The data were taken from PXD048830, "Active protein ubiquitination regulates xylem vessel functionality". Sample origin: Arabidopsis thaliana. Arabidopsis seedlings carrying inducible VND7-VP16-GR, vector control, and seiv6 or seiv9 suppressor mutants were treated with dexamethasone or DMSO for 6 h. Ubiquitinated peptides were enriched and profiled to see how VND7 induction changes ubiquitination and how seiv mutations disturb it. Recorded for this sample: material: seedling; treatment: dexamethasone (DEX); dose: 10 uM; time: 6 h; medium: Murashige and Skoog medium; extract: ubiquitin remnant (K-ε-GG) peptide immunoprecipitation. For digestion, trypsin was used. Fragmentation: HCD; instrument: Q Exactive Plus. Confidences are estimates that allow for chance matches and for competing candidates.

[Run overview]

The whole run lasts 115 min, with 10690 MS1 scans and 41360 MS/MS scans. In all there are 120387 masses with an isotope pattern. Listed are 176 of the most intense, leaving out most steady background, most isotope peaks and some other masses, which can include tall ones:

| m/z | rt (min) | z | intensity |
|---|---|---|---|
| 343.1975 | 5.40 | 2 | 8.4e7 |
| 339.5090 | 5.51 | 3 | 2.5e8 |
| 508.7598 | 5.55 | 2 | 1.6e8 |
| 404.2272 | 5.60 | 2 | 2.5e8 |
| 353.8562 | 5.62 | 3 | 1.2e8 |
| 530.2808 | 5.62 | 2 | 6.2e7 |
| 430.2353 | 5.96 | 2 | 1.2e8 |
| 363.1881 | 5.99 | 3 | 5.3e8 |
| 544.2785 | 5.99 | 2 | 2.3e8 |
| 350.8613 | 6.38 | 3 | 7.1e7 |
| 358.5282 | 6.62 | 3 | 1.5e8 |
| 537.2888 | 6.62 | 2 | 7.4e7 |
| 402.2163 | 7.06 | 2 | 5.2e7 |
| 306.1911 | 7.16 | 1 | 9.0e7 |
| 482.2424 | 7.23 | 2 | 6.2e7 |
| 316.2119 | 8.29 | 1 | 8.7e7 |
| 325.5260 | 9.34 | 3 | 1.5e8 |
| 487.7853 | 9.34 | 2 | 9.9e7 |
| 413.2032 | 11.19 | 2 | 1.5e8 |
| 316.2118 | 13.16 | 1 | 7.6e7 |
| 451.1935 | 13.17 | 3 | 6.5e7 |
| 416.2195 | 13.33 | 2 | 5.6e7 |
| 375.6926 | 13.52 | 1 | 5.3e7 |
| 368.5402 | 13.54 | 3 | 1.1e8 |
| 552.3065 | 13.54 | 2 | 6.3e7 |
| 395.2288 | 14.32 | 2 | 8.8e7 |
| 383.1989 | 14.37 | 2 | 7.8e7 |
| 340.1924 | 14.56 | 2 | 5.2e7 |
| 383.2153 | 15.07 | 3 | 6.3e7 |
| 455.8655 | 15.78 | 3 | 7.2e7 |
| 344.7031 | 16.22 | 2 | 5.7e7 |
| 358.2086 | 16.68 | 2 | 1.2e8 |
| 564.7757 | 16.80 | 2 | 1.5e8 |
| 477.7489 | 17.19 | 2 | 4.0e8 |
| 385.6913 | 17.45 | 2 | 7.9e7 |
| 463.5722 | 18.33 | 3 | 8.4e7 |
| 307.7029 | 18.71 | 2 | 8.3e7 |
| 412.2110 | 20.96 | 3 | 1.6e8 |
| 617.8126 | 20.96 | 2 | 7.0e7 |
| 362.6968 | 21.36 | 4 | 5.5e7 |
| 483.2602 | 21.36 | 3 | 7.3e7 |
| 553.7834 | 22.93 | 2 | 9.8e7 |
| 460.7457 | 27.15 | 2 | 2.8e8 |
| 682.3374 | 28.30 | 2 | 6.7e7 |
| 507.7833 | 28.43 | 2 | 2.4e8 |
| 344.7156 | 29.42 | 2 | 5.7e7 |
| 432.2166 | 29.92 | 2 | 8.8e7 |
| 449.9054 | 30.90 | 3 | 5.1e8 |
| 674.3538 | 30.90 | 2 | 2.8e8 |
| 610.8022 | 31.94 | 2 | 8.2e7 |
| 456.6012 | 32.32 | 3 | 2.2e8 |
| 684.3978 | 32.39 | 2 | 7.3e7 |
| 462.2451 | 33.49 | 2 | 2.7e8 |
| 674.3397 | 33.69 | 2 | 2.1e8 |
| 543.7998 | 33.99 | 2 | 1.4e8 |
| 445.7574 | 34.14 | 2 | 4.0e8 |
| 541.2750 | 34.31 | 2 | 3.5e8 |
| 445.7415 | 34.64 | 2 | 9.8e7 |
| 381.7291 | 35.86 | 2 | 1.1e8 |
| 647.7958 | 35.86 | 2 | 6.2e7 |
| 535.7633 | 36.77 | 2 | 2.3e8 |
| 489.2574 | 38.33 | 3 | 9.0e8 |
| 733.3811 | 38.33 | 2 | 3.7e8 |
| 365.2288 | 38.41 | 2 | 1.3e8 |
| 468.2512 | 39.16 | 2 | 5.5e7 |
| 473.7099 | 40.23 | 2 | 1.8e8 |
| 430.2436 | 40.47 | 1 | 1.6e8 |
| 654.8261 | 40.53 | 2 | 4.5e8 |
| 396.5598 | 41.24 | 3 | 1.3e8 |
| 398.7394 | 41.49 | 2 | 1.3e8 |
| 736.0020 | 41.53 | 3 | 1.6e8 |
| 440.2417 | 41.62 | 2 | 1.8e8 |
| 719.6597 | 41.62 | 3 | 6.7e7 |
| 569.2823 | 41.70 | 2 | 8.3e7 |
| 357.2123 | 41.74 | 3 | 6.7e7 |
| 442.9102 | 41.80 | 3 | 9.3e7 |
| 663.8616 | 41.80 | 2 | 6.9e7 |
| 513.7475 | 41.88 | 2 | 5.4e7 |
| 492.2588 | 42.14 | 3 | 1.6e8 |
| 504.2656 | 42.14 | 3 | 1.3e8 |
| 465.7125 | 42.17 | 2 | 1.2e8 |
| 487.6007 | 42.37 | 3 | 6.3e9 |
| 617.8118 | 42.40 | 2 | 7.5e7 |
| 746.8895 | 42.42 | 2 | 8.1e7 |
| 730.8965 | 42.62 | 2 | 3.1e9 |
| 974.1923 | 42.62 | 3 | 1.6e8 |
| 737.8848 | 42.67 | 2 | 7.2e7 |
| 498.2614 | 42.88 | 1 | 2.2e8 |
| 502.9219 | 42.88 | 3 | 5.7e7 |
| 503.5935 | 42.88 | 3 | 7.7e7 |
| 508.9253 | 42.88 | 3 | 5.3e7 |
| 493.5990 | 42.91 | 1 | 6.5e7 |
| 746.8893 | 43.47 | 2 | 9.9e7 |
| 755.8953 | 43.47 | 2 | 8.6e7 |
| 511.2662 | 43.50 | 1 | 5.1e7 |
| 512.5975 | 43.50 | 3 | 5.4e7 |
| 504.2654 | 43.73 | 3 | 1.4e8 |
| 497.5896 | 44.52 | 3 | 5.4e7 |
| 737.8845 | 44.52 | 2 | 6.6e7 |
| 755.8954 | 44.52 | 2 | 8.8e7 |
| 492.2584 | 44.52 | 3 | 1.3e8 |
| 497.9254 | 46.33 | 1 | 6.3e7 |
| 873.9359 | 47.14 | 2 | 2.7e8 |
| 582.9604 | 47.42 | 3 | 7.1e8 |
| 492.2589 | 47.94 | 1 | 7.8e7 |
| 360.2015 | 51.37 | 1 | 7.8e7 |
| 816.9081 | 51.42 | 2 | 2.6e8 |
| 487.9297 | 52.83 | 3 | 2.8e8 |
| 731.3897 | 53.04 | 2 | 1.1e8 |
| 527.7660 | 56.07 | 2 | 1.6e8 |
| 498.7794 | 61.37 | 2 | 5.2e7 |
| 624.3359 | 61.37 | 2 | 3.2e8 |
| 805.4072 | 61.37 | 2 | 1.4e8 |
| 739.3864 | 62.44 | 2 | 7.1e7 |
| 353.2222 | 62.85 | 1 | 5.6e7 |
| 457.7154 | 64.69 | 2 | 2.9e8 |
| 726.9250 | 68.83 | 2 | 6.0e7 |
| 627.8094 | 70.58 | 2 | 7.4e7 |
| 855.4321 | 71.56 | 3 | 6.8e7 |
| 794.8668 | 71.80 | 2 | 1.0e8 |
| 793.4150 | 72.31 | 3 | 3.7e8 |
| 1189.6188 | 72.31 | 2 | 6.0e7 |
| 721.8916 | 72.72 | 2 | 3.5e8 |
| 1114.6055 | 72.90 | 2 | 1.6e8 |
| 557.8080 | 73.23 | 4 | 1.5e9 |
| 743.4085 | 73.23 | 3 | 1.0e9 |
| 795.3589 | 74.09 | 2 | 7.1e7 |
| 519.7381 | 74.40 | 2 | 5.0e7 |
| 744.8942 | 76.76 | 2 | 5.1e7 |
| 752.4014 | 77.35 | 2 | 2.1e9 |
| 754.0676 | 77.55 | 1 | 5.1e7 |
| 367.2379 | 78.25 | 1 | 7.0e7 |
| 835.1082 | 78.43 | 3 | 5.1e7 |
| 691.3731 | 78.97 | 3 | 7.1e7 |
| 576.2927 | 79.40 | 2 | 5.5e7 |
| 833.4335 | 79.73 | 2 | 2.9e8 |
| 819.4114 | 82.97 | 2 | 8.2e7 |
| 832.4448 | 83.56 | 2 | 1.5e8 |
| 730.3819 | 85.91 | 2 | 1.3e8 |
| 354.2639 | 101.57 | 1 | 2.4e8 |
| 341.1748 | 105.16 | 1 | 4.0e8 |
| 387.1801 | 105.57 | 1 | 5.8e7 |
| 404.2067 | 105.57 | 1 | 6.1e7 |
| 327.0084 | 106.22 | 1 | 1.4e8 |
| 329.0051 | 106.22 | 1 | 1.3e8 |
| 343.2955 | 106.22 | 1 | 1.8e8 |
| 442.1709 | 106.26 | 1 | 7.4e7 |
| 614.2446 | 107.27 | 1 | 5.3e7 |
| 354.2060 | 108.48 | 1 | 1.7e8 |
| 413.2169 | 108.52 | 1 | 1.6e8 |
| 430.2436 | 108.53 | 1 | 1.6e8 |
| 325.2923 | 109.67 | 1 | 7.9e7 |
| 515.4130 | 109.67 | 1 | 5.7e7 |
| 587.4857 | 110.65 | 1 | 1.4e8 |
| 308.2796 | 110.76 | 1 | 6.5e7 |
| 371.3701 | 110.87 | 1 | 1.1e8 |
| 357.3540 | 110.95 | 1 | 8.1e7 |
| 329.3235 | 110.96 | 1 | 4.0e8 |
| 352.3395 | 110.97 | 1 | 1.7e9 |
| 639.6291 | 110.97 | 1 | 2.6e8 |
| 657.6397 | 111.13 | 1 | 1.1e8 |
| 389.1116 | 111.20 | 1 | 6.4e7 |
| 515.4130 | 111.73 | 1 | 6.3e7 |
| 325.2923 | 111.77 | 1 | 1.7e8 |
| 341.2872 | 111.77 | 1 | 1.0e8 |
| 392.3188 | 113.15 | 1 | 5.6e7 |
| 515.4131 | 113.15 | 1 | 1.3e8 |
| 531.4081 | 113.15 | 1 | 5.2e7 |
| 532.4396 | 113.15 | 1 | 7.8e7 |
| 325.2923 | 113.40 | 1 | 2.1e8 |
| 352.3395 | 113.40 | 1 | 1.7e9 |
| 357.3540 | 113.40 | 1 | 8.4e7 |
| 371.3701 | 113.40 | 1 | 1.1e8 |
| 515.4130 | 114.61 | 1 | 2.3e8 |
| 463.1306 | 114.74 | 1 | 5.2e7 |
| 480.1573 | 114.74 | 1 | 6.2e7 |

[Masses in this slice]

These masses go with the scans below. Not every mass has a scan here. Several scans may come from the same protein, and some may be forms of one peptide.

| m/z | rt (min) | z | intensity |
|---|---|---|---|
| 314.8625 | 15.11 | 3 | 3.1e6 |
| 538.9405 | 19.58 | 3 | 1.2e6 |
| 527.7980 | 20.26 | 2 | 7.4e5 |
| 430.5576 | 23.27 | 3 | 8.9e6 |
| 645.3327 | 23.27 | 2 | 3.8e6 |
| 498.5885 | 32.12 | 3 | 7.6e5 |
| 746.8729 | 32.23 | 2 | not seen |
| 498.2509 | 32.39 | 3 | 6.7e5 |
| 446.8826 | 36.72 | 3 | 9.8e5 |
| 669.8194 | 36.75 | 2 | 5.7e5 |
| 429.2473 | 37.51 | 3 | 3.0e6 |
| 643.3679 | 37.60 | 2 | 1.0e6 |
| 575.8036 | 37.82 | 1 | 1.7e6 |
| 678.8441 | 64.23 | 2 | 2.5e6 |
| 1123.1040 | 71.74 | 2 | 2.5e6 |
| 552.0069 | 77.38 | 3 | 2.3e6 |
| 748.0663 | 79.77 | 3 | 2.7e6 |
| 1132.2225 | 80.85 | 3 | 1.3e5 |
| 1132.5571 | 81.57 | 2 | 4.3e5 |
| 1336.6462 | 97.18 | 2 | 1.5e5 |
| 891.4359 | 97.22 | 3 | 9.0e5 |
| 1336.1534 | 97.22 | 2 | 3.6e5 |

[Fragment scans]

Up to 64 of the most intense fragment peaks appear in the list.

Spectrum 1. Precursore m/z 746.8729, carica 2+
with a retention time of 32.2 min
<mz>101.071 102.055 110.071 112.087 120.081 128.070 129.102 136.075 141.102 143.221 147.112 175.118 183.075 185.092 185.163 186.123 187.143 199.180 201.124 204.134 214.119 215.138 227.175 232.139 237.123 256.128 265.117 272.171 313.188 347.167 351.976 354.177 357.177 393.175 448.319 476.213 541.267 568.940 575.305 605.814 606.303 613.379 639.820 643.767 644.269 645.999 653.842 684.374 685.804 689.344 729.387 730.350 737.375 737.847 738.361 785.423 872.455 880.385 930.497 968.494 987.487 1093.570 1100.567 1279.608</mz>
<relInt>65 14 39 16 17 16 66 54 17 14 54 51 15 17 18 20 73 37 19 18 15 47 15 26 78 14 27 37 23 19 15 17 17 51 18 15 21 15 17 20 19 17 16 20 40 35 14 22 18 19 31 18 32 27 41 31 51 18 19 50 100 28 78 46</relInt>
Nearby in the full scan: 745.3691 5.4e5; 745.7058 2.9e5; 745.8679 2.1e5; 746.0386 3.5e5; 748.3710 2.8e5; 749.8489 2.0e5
Proposed peptide: TYQIDSGDVK(+114.04)PR (99%)
From: ARM repeat superfamily protein (At2g41830, F4ILW4)
Ion assignments: 101.071: imm Q, 112.087: imm R-NH3, 136.075: imm Y, 175.118: y1, 237.123: a2, 265.117: b2, 272.171: y2, 357.177: int(QID), 393.175: b3, 605.814: y10-H2O++, 606.303: y10-NH3++, 613.379: y4, 738.361: parent-NH3++, 785.423: y6, 872.455: y7, 987.487: y8, 1100.567: y9

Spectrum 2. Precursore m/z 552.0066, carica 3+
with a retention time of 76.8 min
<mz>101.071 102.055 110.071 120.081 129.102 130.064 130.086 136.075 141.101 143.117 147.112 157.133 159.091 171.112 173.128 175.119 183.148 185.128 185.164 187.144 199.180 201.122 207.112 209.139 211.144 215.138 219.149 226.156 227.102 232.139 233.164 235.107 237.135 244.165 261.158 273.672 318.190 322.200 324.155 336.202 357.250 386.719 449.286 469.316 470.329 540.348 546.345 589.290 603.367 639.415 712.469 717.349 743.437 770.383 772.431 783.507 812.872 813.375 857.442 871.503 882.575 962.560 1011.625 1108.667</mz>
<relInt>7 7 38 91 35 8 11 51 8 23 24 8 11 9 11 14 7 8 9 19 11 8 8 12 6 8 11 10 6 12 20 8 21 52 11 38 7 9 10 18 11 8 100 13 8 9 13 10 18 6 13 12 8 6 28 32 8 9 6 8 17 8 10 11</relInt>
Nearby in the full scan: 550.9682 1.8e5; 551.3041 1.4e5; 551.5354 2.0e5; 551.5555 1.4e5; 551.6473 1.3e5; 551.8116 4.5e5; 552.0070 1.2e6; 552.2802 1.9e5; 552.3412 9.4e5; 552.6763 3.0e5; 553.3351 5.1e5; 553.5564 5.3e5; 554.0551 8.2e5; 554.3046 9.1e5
Proposed peptide: HVVLPPEVAK(+114.04)LLPK (99%)
From: Cyclin-dependent kinases regulatory subunit 1 (CKS1, O23249) (or a close relative)
Ion assignments: 102.055: imm E, 110.071: imm H, 129.102: y1-H2O, 130.086: y1-NH3, 143.117: int(VA-CO), 147.112: y1, 171.112: int(VA), 183.148: int(LP-CO), 209.139: a2, 211.144: int(LP), 226.156: y2-H2O, 227.102: int(PE), 237.135: b2, 244.165: y2, 273.672: b5++, 318.190: b3-H2O, 322.200: b6++, 324.155: int(PPE), 336.202: b3, 357.250: y3, 386.719: b7++, 449.286: b4, 469.316: int(K(+114.04)LL), 470.329: y4, 540.348: int(AK(+114.04)LL), 546.345: b5, 603.367: y10++, 712.469: y5, 772.431: b7, 783.507: y6, 871.503: b8, 882.575: y7, 1011.625: y8, 1108.667: y9

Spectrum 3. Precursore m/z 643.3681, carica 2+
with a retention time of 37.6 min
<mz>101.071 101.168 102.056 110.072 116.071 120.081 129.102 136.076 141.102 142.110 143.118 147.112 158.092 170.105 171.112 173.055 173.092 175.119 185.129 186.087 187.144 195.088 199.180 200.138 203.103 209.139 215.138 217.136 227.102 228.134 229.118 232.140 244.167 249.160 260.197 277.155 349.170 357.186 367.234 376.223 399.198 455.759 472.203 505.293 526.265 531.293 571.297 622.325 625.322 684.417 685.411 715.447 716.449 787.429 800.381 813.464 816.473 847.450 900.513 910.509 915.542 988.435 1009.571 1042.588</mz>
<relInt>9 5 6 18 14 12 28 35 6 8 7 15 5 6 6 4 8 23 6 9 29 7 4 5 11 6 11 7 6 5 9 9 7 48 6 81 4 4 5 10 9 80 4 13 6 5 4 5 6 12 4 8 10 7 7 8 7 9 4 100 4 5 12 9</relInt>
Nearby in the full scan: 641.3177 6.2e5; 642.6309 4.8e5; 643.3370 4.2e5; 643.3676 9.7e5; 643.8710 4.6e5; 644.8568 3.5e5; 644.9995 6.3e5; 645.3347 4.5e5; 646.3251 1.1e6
Proposed peptide: IYVPEGK(+114.04)PLR (95%)
From: Pyruvate decarboxylase 2 (PDC2, Q9FFT4)
Ion assignments: 102.056: imm E, 136.076: imm Y, 158.092: y1-NH3, 175.119: y1, 227.102: int(PE), 249.160: a2, 277.155: b2, 376.223: b3, 455.759: y7++, 505.293: y8++, 526.265: int(PEGK(+114.04)), 684.417: y5, 813.464: y6, 910.509: y7, 1009.571: y8

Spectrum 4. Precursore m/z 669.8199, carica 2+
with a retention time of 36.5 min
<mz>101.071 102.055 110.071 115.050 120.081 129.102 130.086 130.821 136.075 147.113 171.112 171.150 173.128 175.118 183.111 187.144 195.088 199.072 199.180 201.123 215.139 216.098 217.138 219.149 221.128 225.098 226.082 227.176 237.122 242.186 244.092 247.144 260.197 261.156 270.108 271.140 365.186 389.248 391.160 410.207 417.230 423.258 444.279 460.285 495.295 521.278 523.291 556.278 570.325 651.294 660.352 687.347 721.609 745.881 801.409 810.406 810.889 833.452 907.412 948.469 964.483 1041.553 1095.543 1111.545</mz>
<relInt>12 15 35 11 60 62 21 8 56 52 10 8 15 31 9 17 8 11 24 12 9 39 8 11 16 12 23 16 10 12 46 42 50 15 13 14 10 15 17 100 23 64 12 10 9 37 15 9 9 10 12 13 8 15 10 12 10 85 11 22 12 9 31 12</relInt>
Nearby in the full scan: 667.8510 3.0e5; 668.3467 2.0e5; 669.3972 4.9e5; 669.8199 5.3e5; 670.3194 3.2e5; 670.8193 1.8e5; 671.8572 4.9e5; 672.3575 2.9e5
Proposed peptide: NEFDPEFAK(+114.04)K (99%)
From: WEB family protein At5g55860 (At5g55860, Q9LVQ4)
Ion assignments: 102.055: imm E, 120.081: imm F, 129.102: y1-H2O, 130.086: y1-NH3, 147.113: y1, 216.098: a2, 226.082: b2-H2O, 244.092: b2, 389.248: y2, 391.160: b3, 417.230: y6++, 460.285: y3, 687.347: int(PEFAK(+114.04)), 833.452: y6, 948.469: y7, 1095.543: y8

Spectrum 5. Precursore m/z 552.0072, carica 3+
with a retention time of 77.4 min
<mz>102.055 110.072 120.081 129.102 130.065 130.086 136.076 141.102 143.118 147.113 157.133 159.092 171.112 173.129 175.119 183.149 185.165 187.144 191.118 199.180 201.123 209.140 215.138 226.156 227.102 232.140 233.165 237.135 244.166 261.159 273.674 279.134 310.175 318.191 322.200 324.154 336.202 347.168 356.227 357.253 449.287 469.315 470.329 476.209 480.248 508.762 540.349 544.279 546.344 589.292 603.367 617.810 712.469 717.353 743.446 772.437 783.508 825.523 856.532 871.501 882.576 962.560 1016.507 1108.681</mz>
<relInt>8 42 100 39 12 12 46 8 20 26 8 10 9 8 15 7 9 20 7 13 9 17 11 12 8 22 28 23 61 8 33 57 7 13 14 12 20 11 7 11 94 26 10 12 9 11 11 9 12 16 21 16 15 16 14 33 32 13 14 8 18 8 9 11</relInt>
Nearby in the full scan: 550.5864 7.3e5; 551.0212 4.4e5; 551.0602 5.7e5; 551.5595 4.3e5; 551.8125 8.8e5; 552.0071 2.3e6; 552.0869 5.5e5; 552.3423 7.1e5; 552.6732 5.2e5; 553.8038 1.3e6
Same precursor as scan 2. Shared peaks include that scan's y2, y3, y4, y5, y6, y7, y9 and y10++.
Proposed peptide: HVVLPPEVAK(+114.04)LLPK (99%)
From: Cyclin-dependent kinases regulatory subunit 1 (CKS1, O23249) (or a close relative)
Ion assignments: 102.055: imm E, 110.072: imm H, 129.102: y1-H2O, 130.086: y1-NH3, 143.118: int(VA-CO), 147.113: y1, 171.112: int(VA), 209.140: a2, 226.156: y2-H2O, 227.102: int(PE), 237.135: b2, 244.166: y2, 273.674: b5++, 318.191: b3-H2O, 322.200: b6++, 324.154: int(PPE), 336.202: b3, 356.227: int(K(+114.04)L), 357.253: y3, 449.287: b4, 469.315: int(K(+114.04)LL), 470.329: y4, 540.349: int(AK(+114.04)LL), 546.344: b5, 603.367: y10++, 712.469: y5, 772.437: b7, 783.508: y6, 871.501: b8, 882.576: y7, 1108.681: y9

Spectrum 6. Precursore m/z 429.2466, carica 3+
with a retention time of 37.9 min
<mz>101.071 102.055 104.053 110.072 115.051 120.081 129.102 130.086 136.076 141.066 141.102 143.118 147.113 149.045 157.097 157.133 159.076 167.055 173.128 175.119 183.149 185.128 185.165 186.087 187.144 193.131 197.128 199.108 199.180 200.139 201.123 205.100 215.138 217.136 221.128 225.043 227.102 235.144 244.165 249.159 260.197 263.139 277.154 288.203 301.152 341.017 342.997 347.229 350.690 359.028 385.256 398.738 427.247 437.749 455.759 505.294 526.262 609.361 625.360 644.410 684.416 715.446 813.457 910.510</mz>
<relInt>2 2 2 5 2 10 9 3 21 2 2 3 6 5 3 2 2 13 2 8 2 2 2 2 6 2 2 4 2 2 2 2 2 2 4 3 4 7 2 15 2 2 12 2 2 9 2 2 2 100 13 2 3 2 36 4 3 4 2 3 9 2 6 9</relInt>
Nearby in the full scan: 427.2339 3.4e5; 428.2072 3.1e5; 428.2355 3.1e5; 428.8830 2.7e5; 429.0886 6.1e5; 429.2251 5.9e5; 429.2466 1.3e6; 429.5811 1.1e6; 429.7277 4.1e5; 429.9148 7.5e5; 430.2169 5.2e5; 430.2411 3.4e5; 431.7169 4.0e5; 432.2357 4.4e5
The same neutral mass as scan 3, at another charge and at about the same time. Shared peaks include scan 3's b2, y1, y5, y6, y7, y7++ and y8++.
Proposed peptide: IYVPEGK(+114.04)PLR (99%)
From: Pyruvate decarboxylase 2 (PDC2, Q9FFT4)
Ion assignments: 102.055: imm E, 136.076: imm Y, 175.119: y1, 193.131: y3++, 249.159: a2, 277.154: b2, 288.203: y2, 385.256: y3, 455.759: y7++, 505.294: y8++, 526.262: int(PEGK(+114.04)), 684.416: y5, 813.457: y6, 910.510: y7

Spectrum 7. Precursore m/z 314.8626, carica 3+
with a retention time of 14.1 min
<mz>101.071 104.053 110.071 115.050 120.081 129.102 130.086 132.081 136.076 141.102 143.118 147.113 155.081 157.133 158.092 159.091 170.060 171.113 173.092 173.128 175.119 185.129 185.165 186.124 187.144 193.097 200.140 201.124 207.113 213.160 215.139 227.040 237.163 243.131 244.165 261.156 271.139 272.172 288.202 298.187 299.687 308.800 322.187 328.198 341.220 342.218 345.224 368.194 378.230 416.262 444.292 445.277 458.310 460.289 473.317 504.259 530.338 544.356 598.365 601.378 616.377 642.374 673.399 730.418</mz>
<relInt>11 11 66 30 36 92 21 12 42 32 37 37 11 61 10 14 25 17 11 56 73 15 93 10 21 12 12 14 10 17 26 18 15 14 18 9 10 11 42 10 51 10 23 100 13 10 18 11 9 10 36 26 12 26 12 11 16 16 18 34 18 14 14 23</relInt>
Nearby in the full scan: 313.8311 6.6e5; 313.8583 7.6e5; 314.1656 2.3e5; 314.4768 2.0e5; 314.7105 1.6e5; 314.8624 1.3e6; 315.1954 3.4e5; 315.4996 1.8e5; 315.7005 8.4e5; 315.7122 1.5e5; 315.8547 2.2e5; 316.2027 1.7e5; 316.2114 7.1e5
Proposed peptide: VLQEKGIR (80%); alternatively something unlisted (20%)
From: Bifunctional dihydrofolate reductase-thymidylate synthase 2 (THY-2, Q05763), if the peptide is right
Ion assignments: 101.071: imm Q, 158.092: y1-NH3, 175.119: y1, 185.165: a2, 213.160: b2, 237.163: y4++, 288.202: y2, 299.687: b5++, 328.198: b6++, 341.220: b3, 345.224: y3, 473.317: y4, 598.365: b5, 730.418: y6

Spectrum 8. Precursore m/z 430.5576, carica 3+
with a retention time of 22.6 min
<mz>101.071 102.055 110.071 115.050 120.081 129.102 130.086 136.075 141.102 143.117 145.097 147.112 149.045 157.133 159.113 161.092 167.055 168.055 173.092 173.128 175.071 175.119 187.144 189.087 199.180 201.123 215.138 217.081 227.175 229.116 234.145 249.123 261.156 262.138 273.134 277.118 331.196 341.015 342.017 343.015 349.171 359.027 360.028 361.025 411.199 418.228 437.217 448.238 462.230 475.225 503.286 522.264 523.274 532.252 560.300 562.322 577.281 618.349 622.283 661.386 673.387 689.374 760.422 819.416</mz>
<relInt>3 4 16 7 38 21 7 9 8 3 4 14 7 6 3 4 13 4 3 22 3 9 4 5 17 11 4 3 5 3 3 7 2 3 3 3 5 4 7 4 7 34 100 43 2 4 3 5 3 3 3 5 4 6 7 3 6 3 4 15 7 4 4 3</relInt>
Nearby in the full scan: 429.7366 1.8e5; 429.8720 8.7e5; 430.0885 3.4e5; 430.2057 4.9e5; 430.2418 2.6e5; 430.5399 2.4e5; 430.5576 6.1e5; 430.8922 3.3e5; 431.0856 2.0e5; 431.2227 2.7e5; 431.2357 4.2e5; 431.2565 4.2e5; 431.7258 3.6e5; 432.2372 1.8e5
Proposed peptide: LLDEK(+114.04)EVSDK (90%)
From: Aldehyde dehydrogenase family 3 member H1 (ALDH3H1, Q70DU8)
Ion assignments: 102.055: imm E, 129.102: y1-H2O, 130.086: y1-NH3, 147.112: y1, 199.180: a2, 227.175: b2, 262.138: y2, 349.171: y3, 448.238: y4, 532.252: y8++, 577.281: y5, 819.416: y6

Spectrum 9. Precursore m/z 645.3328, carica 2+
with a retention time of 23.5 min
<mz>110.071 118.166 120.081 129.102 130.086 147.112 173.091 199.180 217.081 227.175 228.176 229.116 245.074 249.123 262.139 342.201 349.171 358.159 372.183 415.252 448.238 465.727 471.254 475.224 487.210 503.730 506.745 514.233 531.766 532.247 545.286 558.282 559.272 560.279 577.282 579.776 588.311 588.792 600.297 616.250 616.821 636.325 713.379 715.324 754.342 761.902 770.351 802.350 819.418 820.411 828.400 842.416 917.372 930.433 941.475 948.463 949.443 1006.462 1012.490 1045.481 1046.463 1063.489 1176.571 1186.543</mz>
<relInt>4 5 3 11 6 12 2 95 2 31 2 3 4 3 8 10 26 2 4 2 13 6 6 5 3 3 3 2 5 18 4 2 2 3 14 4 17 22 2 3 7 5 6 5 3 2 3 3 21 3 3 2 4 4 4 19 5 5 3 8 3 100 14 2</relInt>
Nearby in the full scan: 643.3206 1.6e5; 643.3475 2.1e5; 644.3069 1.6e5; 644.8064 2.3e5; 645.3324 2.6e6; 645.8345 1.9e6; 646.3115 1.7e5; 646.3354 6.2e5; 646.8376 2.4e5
Same neutral mass as scan 8, at another charge. Recurring here: scan 8's b2, y1, y2, y3, y4, y5, y6 and y8++.
Proposed peptide: LLDEK(+114.04)EVSDK (99%)
From: Aldehyde dehydrogenase family 3 member H1 (ALDH3H1, Q70DU8)
Ion assignments: 129.102: y1-H2O, 130.086: y1-NH3, 147.112: y1, 199.180: a2, 227.175: b2, 228.176: b2 isotope, 229.116: int(LD), 262.139: y2, 342.201: b3, 349.171: y3, 358.159: int(LDE), 448.238: y4, 465.727: y7-H2O++, 471.254: int(K(+114.04)EV), 487.210: int(DEK(+114.04)), 532.247: y8++, 559.272: y5-H2O, 577.282: y5, 588.792: y9++, 600.297: int(LDEK(+114.04)), 636.325: parent-H2O++, 713.379: b5, 819.418: y6, 842.416: b6, 948.463: y7, 1045.481: y8-H2O, 1046.463: y8-NH3, 1063.489: y8, 1176.571: y9

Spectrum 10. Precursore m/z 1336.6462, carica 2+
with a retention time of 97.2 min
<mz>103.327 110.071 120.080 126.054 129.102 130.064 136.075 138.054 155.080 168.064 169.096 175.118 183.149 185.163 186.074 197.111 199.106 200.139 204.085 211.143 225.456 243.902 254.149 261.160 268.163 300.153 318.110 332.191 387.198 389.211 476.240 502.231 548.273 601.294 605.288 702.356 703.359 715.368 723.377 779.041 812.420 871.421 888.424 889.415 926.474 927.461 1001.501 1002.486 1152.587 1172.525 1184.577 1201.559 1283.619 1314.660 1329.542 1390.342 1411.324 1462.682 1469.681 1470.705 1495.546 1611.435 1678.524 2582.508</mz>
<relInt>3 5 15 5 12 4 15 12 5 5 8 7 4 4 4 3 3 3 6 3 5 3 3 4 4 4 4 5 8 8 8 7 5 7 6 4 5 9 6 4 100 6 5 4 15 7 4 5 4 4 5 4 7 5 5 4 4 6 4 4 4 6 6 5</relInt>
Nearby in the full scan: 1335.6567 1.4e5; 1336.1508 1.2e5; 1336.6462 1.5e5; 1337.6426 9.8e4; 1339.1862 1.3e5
Proposed peptide: LADAMVTWIEAWDELNPPAASGK(+114.04)A picked at isotope +2 (99%)
From: UDP-arabinopyranose mutase 2 (RGP2, Q9LFW1)
Ion assignments: 169.096: int(PA), 300.153: b3, 318.110: int(DAM), 332.191: y2, 387.198: int(VTW), 389.211: y3, 476.240: y4, 502.231: b5, 601.294: b6, 702.356: b7, 703.359: b7 isotope, 715.368: y7, 812.420: y8, 888.424: b8, 926.474: y9, 1001.501: b9, 1201.559: b11, 1283.619: y12, 1469.681: y13

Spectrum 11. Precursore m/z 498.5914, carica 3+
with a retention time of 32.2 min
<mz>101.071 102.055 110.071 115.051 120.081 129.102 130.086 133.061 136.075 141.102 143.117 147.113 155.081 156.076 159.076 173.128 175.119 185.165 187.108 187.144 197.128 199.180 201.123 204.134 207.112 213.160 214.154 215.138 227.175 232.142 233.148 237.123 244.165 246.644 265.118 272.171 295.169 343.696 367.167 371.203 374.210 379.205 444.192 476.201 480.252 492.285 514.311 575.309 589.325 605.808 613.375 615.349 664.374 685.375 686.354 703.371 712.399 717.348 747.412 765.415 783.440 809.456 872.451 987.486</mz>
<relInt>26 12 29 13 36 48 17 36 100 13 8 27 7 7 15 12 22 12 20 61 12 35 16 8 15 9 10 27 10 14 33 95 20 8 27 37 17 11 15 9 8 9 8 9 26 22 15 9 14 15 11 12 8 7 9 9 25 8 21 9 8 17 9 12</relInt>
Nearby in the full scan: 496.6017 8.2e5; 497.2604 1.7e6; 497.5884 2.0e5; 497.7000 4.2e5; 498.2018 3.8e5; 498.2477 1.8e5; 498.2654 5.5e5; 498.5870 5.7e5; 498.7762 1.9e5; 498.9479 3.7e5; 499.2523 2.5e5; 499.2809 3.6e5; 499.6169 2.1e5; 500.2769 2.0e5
Proposed peptide: TYQIDSGDVK(+114.04)PR picked at isotope +1 (75%); alternatively something unlisted (25%)
From: ARM repeat superfamily protein (At2g41830, F4ILW4), if the peptide is right
Ion assignments: 101.071: imm Q, 136.075: imm Y, 175.119: y1, 237.123: a2, 265.118: b2, 272.171: y2, 514.311: y3, 605.808: y10-H2O++, 613.375: y4, 872.451: y7, 987.486: y8

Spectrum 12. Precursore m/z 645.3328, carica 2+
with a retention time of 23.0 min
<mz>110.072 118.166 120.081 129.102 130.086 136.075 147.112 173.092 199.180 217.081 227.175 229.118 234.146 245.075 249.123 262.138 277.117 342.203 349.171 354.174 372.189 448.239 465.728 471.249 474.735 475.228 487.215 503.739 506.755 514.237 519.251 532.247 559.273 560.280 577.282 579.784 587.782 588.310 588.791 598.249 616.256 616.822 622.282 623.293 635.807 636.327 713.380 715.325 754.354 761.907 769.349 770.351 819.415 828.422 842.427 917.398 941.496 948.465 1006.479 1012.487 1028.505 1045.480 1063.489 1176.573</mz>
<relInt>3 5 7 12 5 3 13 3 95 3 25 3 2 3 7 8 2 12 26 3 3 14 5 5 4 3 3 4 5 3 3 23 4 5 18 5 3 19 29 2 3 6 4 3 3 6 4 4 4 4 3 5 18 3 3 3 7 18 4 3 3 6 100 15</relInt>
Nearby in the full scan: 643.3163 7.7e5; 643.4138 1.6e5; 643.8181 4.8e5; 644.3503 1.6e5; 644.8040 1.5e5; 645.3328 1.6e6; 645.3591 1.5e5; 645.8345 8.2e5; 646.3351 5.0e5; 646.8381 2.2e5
The same precursor as scan 9. The peaks in common include scan 9's y4, y5, y6, y7, y8, y8++, y9 and y9++.
Proposed peptide: LLDEK(+114.04)EVSDK (99%)
From: Aldehyde dehydrogenase family 3 member H1 (ALDH3H1, Q70DU8)
Ion assignments: 129.102: y1-H2O, 130.086: y1-NH3, 147.112: y1, 199.180: a2, 217.081: int(DE-CO), 227.175: b2, 229.118: int(LD), 245.075: int(DE), 262.138: y2, 342.203: b3, 349.171: y3, 354.174: int(EK(+114.04)-H2O), 372.189: int(EK(+114.04)), 448.239: y4, 465.728: y7-H2O++, 471.249: b4, 474.735: y7++, 487.215: int(DEK(+114.04)), 532.247: y8++, 559.273: y5-H2O, 577.282: y5, 579.784: y9-H2O++, 588.791: y9++, 616.256: int(DEK(+114.04)E), 636.327: parent-H2O++, 713.380: b5, 819.415: y6, 842.427: b6, 941.496: b7, 948.465: y7, 1045.480: y8-H2O, 1063.489: y8, 1176.573: y9

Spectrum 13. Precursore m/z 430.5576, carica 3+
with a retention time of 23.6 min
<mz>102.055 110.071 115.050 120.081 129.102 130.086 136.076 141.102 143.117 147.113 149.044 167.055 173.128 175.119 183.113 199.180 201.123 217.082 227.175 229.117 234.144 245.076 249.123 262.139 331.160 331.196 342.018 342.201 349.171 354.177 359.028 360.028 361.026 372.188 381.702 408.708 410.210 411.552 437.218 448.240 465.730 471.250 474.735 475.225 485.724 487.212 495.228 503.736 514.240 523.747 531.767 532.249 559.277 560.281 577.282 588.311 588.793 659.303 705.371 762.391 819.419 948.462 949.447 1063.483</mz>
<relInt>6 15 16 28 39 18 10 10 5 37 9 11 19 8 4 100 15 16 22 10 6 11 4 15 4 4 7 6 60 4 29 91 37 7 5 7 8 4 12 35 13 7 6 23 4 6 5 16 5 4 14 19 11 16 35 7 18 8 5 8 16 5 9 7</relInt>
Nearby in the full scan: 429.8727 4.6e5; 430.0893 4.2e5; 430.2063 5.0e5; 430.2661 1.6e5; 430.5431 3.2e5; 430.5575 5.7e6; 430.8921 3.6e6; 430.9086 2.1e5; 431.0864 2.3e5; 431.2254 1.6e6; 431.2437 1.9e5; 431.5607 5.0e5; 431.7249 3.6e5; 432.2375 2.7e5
The same precursor as scan 8. The peaks in common include scan 8's b2, y1, y2, y3, y4, y5, y6 and y8++.
Proposed peptide: LLDEK(+114.04)EVSDK (99%)
From: Aldehyde dehydrogenase family 3 member H1 (ALDH3H1, Q70DU8)
Ion assignments: 102.055: imm E, 129.102: y1-H2O, 130.086: y1-NH3, 147.113: y1, 199.180: a2, 201.123: int(LD-CO), 217.082: int(DE-CO), 227.175: b2, 229.117: int(LD), 245.076: int(DE), 262.139: y2, 331.160: y3-H2O, 342.201: b3, 349.171: y3, 354.177: int(EK(+114.04)-H2O), 372.188: int(EK(+114.04)), 410.210: y6++, 448.240: y4, 465.730: y7-H2O++, 471.250: b4, 474.735: y7++, 487.212: int(DEK(+114.04)), 532.249: y8++, 559.277: y5-H2O, 577.282: y5, 588.793: y9++, 819.419: y6, 948.462: y7, 1063.483: y8

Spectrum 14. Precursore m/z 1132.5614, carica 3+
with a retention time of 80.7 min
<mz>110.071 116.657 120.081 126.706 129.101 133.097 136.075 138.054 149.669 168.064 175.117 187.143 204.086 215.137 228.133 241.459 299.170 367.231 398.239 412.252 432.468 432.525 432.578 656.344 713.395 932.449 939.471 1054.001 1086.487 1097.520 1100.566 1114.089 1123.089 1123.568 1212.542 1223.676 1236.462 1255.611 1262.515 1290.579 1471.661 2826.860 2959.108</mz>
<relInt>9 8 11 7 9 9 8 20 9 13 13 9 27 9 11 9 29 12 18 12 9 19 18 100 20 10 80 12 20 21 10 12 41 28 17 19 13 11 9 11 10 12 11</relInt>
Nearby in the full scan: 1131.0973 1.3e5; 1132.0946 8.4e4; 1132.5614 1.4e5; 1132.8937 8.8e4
Proposed peptide: INALVATAQK(+114.04)VPEEGWTMQDGTPWPGNNVR picked at isotope +2 (60%); alternatively something unlisted (40%)
From: Cellulose synthase A catalytic subunit 5 [UDP-forming] (CESA5, Q8L778) (or a close relative), if the peptide is right
Ion assignments: 175.117: y1, 228.133: b2, 299.170: b3, 398.239: int(NALV), 412.252: b4, 656.344: y6, 939.471: y8, 1471.661: y13

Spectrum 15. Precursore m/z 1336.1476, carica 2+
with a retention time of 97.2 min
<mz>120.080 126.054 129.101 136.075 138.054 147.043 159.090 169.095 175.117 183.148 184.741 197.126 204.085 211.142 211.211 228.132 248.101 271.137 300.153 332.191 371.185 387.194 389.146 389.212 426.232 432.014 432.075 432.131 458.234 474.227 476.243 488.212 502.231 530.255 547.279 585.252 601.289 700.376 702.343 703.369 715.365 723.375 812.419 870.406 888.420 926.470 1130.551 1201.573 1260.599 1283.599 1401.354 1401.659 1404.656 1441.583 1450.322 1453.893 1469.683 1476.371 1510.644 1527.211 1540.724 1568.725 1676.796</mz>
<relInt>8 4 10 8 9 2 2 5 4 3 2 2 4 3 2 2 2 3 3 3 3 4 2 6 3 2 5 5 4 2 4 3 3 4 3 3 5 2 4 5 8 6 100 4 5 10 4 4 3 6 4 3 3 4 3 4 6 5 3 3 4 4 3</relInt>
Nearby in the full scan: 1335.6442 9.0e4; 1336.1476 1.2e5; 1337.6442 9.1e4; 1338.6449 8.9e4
Proposed peptide: LADAMVTWIEAWDELNPPAASGK(+114.04)A picked at isotope +1 (99%)
From: UDP-arabinopyranose mutase 2 (RGP2, Q9LFW1)
Ion assignments: 159.090: imm W, 169.095: int(PA), 228.132: int(LN), 300.153: b3, 332.191: y2, 371.185: b4, 387.194: int(SGK(+114.04)), 389.146: int(ADAM), 389.212: y3, 458.234: y4-H2O, 476.243: y4, 502.231: b5, 530.255: y5-NH3, 547.279: y5, 601.289: y6-NH3, 702.343: b7, 715.365: y7, 812.419: y8, 870.406: b8-H2O, 888.420: b8, 926.470: y9, 1130.551: b10, 1201.573: b11, 1283.599: y12, 1469.683: y13, 1540.724: y14

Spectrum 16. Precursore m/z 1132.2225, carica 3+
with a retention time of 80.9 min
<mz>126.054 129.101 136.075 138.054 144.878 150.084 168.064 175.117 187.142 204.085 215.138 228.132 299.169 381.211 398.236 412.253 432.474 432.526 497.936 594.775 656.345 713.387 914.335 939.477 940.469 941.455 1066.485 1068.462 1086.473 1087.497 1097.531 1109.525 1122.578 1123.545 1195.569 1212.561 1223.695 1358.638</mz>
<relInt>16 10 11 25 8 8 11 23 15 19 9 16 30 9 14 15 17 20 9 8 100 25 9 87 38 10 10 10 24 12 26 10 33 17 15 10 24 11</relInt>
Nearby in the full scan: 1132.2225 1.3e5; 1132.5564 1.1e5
Proposed peptide: INALVATAQK(+114.04)VPEEGWTMQ(+0.98)DGTPWPGNNVR (75%); alternatively INALVATAQK(+114.04)VPEEGWTMQDGTPWPGNNVR picked at isotope +1 (15%)
Either deamidation, or the instrument picked a heavier isotope.
From: Cellulose synthase A catalytic subunit 5 [UDP-forming] (CESA5, Q8L778) (or a close relative)
Ion assignments, taking the likeliest candidate: 175.117: y1, 228.132: b2, 299.169: b3, 398.236: int(NALV), 412.253: b4, 656.345: y6, 939.477: y8, 1086.473: y19++, 1097.531: y10, 1212.561: y11, 1223.695: b11

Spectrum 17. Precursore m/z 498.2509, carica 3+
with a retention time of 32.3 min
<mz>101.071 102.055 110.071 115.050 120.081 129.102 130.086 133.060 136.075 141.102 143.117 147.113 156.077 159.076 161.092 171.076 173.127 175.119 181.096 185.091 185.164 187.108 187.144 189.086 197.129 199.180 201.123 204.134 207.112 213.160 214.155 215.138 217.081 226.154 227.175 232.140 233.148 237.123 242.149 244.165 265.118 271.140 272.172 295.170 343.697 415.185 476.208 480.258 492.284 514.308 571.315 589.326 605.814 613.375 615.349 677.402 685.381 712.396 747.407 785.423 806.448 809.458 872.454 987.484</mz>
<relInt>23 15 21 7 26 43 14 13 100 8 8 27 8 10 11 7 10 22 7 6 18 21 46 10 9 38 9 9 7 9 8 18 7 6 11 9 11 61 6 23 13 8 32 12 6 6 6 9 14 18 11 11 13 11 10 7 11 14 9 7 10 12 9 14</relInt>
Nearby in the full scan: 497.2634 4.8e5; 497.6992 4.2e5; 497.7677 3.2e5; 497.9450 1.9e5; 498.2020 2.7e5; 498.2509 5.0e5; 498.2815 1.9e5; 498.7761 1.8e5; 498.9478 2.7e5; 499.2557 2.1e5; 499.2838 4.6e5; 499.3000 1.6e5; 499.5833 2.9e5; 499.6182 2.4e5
The same neutral mass as scan 1, in a different charge state and at about the same time. Shared peaks include scan 1's b2, y1, y2, y4, y6, y7 and y8.
Proposed peptide: TYQIDSGDVK(+114.04)PR (99%)
From: ARM repeat superfamily protein (At2g41830, F4ILW4)
Ion assignments: 101.071: imm Q, 136.075: imm Y, 175.119: y1, 237.123: a2, 265.118: b2, 272.172: y2, 514.308: y3, 605.814: y10-H2O++, 613.375: y4, 785.423: y6, 872.454: y7, 987.484: y8

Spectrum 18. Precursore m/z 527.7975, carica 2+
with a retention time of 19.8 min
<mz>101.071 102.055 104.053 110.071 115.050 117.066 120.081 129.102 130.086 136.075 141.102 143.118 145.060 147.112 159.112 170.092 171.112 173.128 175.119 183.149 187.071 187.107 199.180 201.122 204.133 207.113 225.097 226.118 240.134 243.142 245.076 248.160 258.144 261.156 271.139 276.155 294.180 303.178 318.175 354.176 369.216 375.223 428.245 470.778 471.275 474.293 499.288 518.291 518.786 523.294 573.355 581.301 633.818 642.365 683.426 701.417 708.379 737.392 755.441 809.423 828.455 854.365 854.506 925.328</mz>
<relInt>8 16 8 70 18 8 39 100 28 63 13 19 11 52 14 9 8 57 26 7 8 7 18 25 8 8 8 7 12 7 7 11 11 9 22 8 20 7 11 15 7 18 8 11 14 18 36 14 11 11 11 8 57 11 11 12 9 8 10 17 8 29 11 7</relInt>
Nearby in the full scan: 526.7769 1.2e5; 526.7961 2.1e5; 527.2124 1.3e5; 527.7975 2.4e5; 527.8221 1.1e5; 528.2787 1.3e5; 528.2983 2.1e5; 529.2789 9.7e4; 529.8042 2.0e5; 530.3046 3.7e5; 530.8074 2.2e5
Proposed peptide: (-17.03)-QK(+114.04)QVVVEK (99%)
From: Actin-depolymerizing factor 1 (ADF1, Q39250)
Ion assignments: 101.071: imm Q, 102.055: imm E, 129.102: y1-H2O, 130.086: y1-NH3, 147.112: y1, 258.144: y2-H2O, 276.155: y2, 354.176: b2, 375.223: y3, 474.293: y4, 518.786: parent-H2O++, 573.355: y5, 581.301: b4, 701.417: y6

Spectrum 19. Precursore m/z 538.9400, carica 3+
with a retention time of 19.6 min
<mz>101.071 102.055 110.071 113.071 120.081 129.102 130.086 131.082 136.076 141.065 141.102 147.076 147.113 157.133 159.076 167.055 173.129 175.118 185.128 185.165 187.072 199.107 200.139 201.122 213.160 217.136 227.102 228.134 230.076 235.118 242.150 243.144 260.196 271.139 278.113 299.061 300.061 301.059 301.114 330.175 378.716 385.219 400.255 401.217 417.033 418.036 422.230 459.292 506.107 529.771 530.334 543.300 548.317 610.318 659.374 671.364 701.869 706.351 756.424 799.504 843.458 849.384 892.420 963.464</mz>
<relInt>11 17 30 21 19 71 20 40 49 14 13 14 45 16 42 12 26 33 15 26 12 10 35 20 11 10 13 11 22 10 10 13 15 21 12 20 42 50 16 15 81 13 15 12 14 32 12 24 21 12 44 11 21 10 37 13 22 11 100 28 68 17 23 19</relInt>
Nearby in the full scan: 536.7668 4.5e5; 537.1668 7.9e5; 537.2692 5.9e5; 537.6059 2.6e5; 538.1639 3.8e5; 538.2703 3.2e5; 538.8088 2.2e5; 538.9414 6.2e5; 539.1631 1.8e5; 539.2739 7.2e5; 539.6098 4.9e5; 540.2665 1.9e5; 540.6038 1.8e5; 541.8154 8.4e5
Proposed peptide: GTNDAAK(+114.04)SPEAAQLK (99%)
From: Cellulose synthase A catalytic subunit 5 [UDP-forming] (CESA5, Q8L778)
Ion assignments: 101.071: imm Q, 102.055: imm E, 129.102: y1-H2O, 130.086: y1-NH3, 131.082: a2, 141.065: b2-H2O, 147.113: y1, 159.076: b2, 260.196: y2, 271.139: int(AAQ), 301.114: int(NDA), 378.716: y7++, 385.219: int(AAK(+114.04)), 401.217: int(AK(+114.04)S), 422.230: y8++, 459.292: y4, 530.334: y5, 543.300: y9++, 610.318: int(PEAAQL), 659.374: y6, 756.424: y7, 843.458: y8

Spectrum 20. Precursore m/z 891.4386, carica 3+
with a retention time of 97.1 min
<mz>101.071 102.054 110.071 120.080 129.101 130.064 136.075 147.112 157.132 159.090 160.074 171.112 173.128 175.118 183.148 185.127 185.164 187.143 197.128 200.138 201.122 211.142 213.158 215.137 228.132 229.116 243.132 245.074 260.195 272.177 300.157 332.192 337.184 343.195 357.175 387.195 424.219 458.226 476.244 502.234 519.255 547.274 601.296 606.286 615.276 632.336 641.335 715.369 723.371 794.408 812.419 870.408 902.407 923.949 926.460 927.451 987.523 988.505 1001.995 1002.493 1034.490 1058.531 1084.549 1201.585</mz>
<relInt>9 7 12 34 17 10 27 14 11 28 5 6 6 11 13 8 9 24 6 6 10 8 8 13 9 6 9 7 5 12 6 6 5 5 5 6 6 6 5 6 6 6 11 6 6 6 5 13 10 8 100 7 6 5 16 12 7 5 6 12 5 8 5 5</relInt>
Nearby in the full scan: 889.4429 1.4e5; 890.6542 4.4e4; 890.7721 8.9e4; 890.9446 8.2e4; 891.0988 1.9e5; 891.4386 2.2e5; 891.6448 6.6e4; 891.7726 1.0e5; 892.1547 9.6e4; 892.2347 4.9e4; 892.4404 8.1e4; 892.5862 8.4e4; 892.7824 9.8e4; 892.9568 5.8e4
Proposed peptide: LADAMVTWIEAWDELNPPAASGK(+114.04)A picked at isotope +2 (90%)
From: UDP-arabinopyranose mutase 2 (RGP2, Q9LFW1)
Ion assignments: 102.054: imm E, 157.132: a2, 159.090: imm W, 185.127: b2, 300.157: b3, 332.192: y2, 337.184: int(PPAA), 357.175: int(ELN), 387.195: int(SGK(+114.04)), 424.219: int(PPAAS), 476.244: y4, 502.234: b5, 547.274: y5, 601.296: b6, 715.369: y7, 794.408: y8-H2O, 812.419: y8, 870.408: b8-H2O, 926.460: y9, 1201.585: b11

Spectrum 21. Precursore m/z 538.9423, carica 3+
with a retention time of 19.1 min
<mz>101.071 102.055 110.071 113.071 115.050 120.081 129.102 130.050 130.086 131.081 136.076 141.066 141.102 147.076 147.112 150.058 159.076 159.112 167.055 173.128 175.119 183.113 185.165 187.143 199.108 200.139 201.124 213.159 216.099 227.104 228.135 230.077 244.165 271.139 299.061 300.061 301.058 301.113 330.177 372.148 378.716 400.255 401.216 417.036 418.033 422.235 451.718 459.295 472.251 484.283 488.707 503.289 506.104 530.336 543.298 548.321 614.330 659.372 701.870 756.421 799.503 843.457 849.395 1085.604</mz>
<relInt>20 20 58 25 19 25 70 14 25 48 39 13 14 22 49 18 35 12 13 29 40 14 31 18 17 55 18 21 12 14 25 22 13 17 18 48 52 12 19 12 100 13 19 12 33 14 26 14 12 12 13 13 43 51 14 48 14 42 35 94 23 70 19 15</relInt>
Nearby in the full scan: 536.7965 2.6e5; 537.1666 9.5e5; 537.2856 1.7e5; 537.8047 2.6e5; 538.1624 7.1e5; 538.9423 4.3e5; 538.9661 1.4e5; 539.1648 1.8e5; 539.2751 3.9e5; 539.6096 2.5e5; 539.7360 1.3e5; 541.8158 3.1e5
Same precursor as scan 19. Recurring here: scan 19's y4, y5, y6, y7, y7++, y8, y8++ and y9++.
Proposed peptide: GTNDAAK(+114.04)SPEAAQLK (99%)
From: Cellulose synthase A catalytic subunit 5 [UDP-forming] (CESA5, Q8L778)
Ion assignments: 101.071: imm Q, 102.055: imm E, 129.102: y1-H2O, 130.086: y1-NH3, 131.081: a2, 141.066: b2-H2O, 147.112: y1, 159.076: b2, 271.139: int(AAQ), 301.113: int(NDA), 378.716: y7++, 401.216: int(AK(+114.04)S), 422.235: y8++, 459.295: y4, 472.251: int(AAK(+114.04)S), 530.336: y5, 543.298: y9++, 614.330: y11++, 659.372: y6, 756.421: y7, 843.457: y8, 1085.604: y9

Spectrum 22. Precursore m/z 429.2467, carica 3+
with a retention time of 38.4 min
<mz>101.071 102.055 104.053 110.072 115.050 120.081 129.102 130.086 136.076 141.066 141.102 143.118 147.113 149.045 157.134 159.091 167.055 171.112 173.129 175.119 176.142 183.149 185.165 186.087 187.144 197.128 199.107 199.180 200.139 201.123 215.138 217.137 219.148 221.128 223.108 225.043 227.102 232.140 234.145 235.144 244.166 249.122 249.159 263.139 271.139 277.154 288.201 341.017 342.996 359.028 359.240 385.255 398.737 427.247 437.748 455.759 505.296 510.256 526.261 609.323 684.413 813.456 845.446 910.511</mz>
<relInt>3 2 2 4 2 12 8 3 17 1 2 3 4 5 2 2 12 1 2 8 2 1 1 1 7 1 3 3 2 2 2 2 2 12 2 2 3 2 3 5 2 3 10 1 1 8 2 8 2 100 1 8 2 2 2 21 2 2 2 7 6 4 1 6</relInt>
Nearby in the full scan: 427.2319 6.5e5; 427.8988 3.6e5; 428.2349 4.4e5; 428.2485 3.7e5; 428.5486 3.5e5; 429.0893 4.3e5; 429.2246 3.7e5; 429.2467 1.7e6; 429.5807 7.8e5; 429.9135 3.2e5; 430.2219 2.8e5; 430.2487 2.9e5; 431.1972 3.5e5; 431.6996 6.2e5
The same precursor as scan 6. Shared peaks include that scan's y1, y2, y3, y5, y6, y7, y7++ and y8++.
Proposed peptide: IYVPEGK(+114.04)PLR (99%)
From: Pyruvate decarboxylase 2 (PDC2, Q9FFT4)
Ion assignments: 102.055: imm E, 136.076: imm Y, 175.119: y1, 249.159: a2, 277.154: b2, 288.201: y2, 385.255: y3, 455.759: y7++, 505.296: y8++, 526.261: int(PEGK(+114.04)), 684.413: y5, 813.456: y6, 910.511: y7

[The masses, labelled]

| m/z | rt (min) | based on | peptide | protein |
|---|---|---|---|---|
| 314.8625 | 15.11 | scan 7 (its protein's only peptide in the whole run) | VLQEKGIR (uncertain) | THY-2, if the peptide is right (rests on one peptide) |
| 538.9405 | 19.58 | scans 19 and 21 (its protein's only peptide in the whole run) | GTNDAAK(+114.04)SPEAAQLK | CESA5 (rests on one peptide) |
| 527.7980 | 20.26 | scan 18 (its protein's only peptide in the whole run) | (-17.03)-QK(+114.04)QVVVEK | ADF1 (rests on one peptide) |
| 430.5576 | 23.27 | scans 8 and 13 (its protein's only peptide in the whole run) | LLDEK(+114.04)EVSDK | ALDH3H1 (rests on one peptide) |
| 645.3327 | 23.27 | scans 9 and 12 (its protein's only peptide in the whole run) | LLDEK(+114.04)EVSDK | ALDH3H1 (rests on one peptide) |
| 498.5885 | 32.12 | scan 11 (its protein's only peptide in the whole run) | TYQIDSGDVK(+114.04)PR picked at isotope +1 (uncertain) | ARM repeat superfamily protein (F4ILW4), if the peptide is right (rests on one peptide) |
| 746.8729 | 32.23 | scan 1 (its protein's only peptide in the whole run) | TYQIDSGDVK(+114.04)PR | ARM repeat superfamily protein (F4ILW4) (rests on one peptide) |
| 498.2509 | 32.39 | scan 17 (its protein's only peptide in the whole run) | TYQIDSGDVK(+114.04)PR | ARM repeat superfamily protein (F4ILW4) (rests on one peptide) |
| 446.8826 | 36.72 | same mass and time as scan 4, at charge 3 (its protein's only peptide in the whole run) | NEFDPEFAK(+114.04)K | At5g55860 (rests on one peptide) |
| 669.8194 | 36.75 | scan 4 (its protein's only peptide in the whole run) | NEFDPEFAK(+114.04)K | At5g55860 (rests on one peptide) |
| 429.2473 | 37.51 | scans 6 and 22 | IYVPEGK(+114.04)PLR | PDC2 |
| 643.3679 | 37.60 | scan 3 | IYVPEGK(+114.04)PLR | PDC2 |
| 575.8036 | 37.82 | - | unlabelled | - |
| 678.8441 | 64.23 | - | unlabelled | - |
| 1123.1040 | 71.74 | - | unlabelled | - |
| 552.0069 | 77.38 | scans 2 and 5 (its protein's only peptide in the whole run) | HVVLPPEVAK(+114.04)LLPK | CKS1 (or a close relative) (rests on one peptide) |
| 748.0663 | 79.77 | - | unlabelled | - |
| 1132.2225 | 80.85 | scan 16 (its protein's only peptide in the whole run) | INALVATAQK(+114.04)VPEEGWTMQ(+0.98)DGTPWPGNNVR (uncertain) | CESA5 (or a close relative) (rests on one peptide) |
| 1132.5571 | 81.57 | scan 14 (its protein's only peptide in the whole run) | INALVATAQK(+114.04)VPEEGWTMQDGTPWPGNNVR picked at isotope +2 (uncertain) | CESA5 (or a close relative), if the peptide is right (rests on one peptide) |
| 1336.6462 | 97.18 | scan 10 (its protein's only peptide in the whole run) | LADAMVTWIEAWDELNPPAASGK(+114.04)A picked at isotope +2 | RGP2 (rests on one peptide) |
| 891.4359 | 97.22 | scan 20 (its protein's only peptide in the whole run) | LADAMVTWIEAWDELNPPAASGK(+114.04)A picked at isotope +2 | RGP2 (rests on one peptide) |
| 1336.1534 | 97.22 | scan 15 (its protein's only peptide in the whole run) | LADAMVTWIEAWDELNPPAASGK(+114.04)A picked at isotope +1 | RGP2 (rests on one peptide) |

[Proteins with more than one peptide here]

- Scans 16, 19 and 21: 2 peptides of Cellulose synthase A catalytic subunit 5 [UDP-forming] (CESA5, Q8L778). These scans cover residues 455-484 and 693-707 of its 1069 residues. 1 of the peptides could also come from a close relative. Scan 14 may belong here too.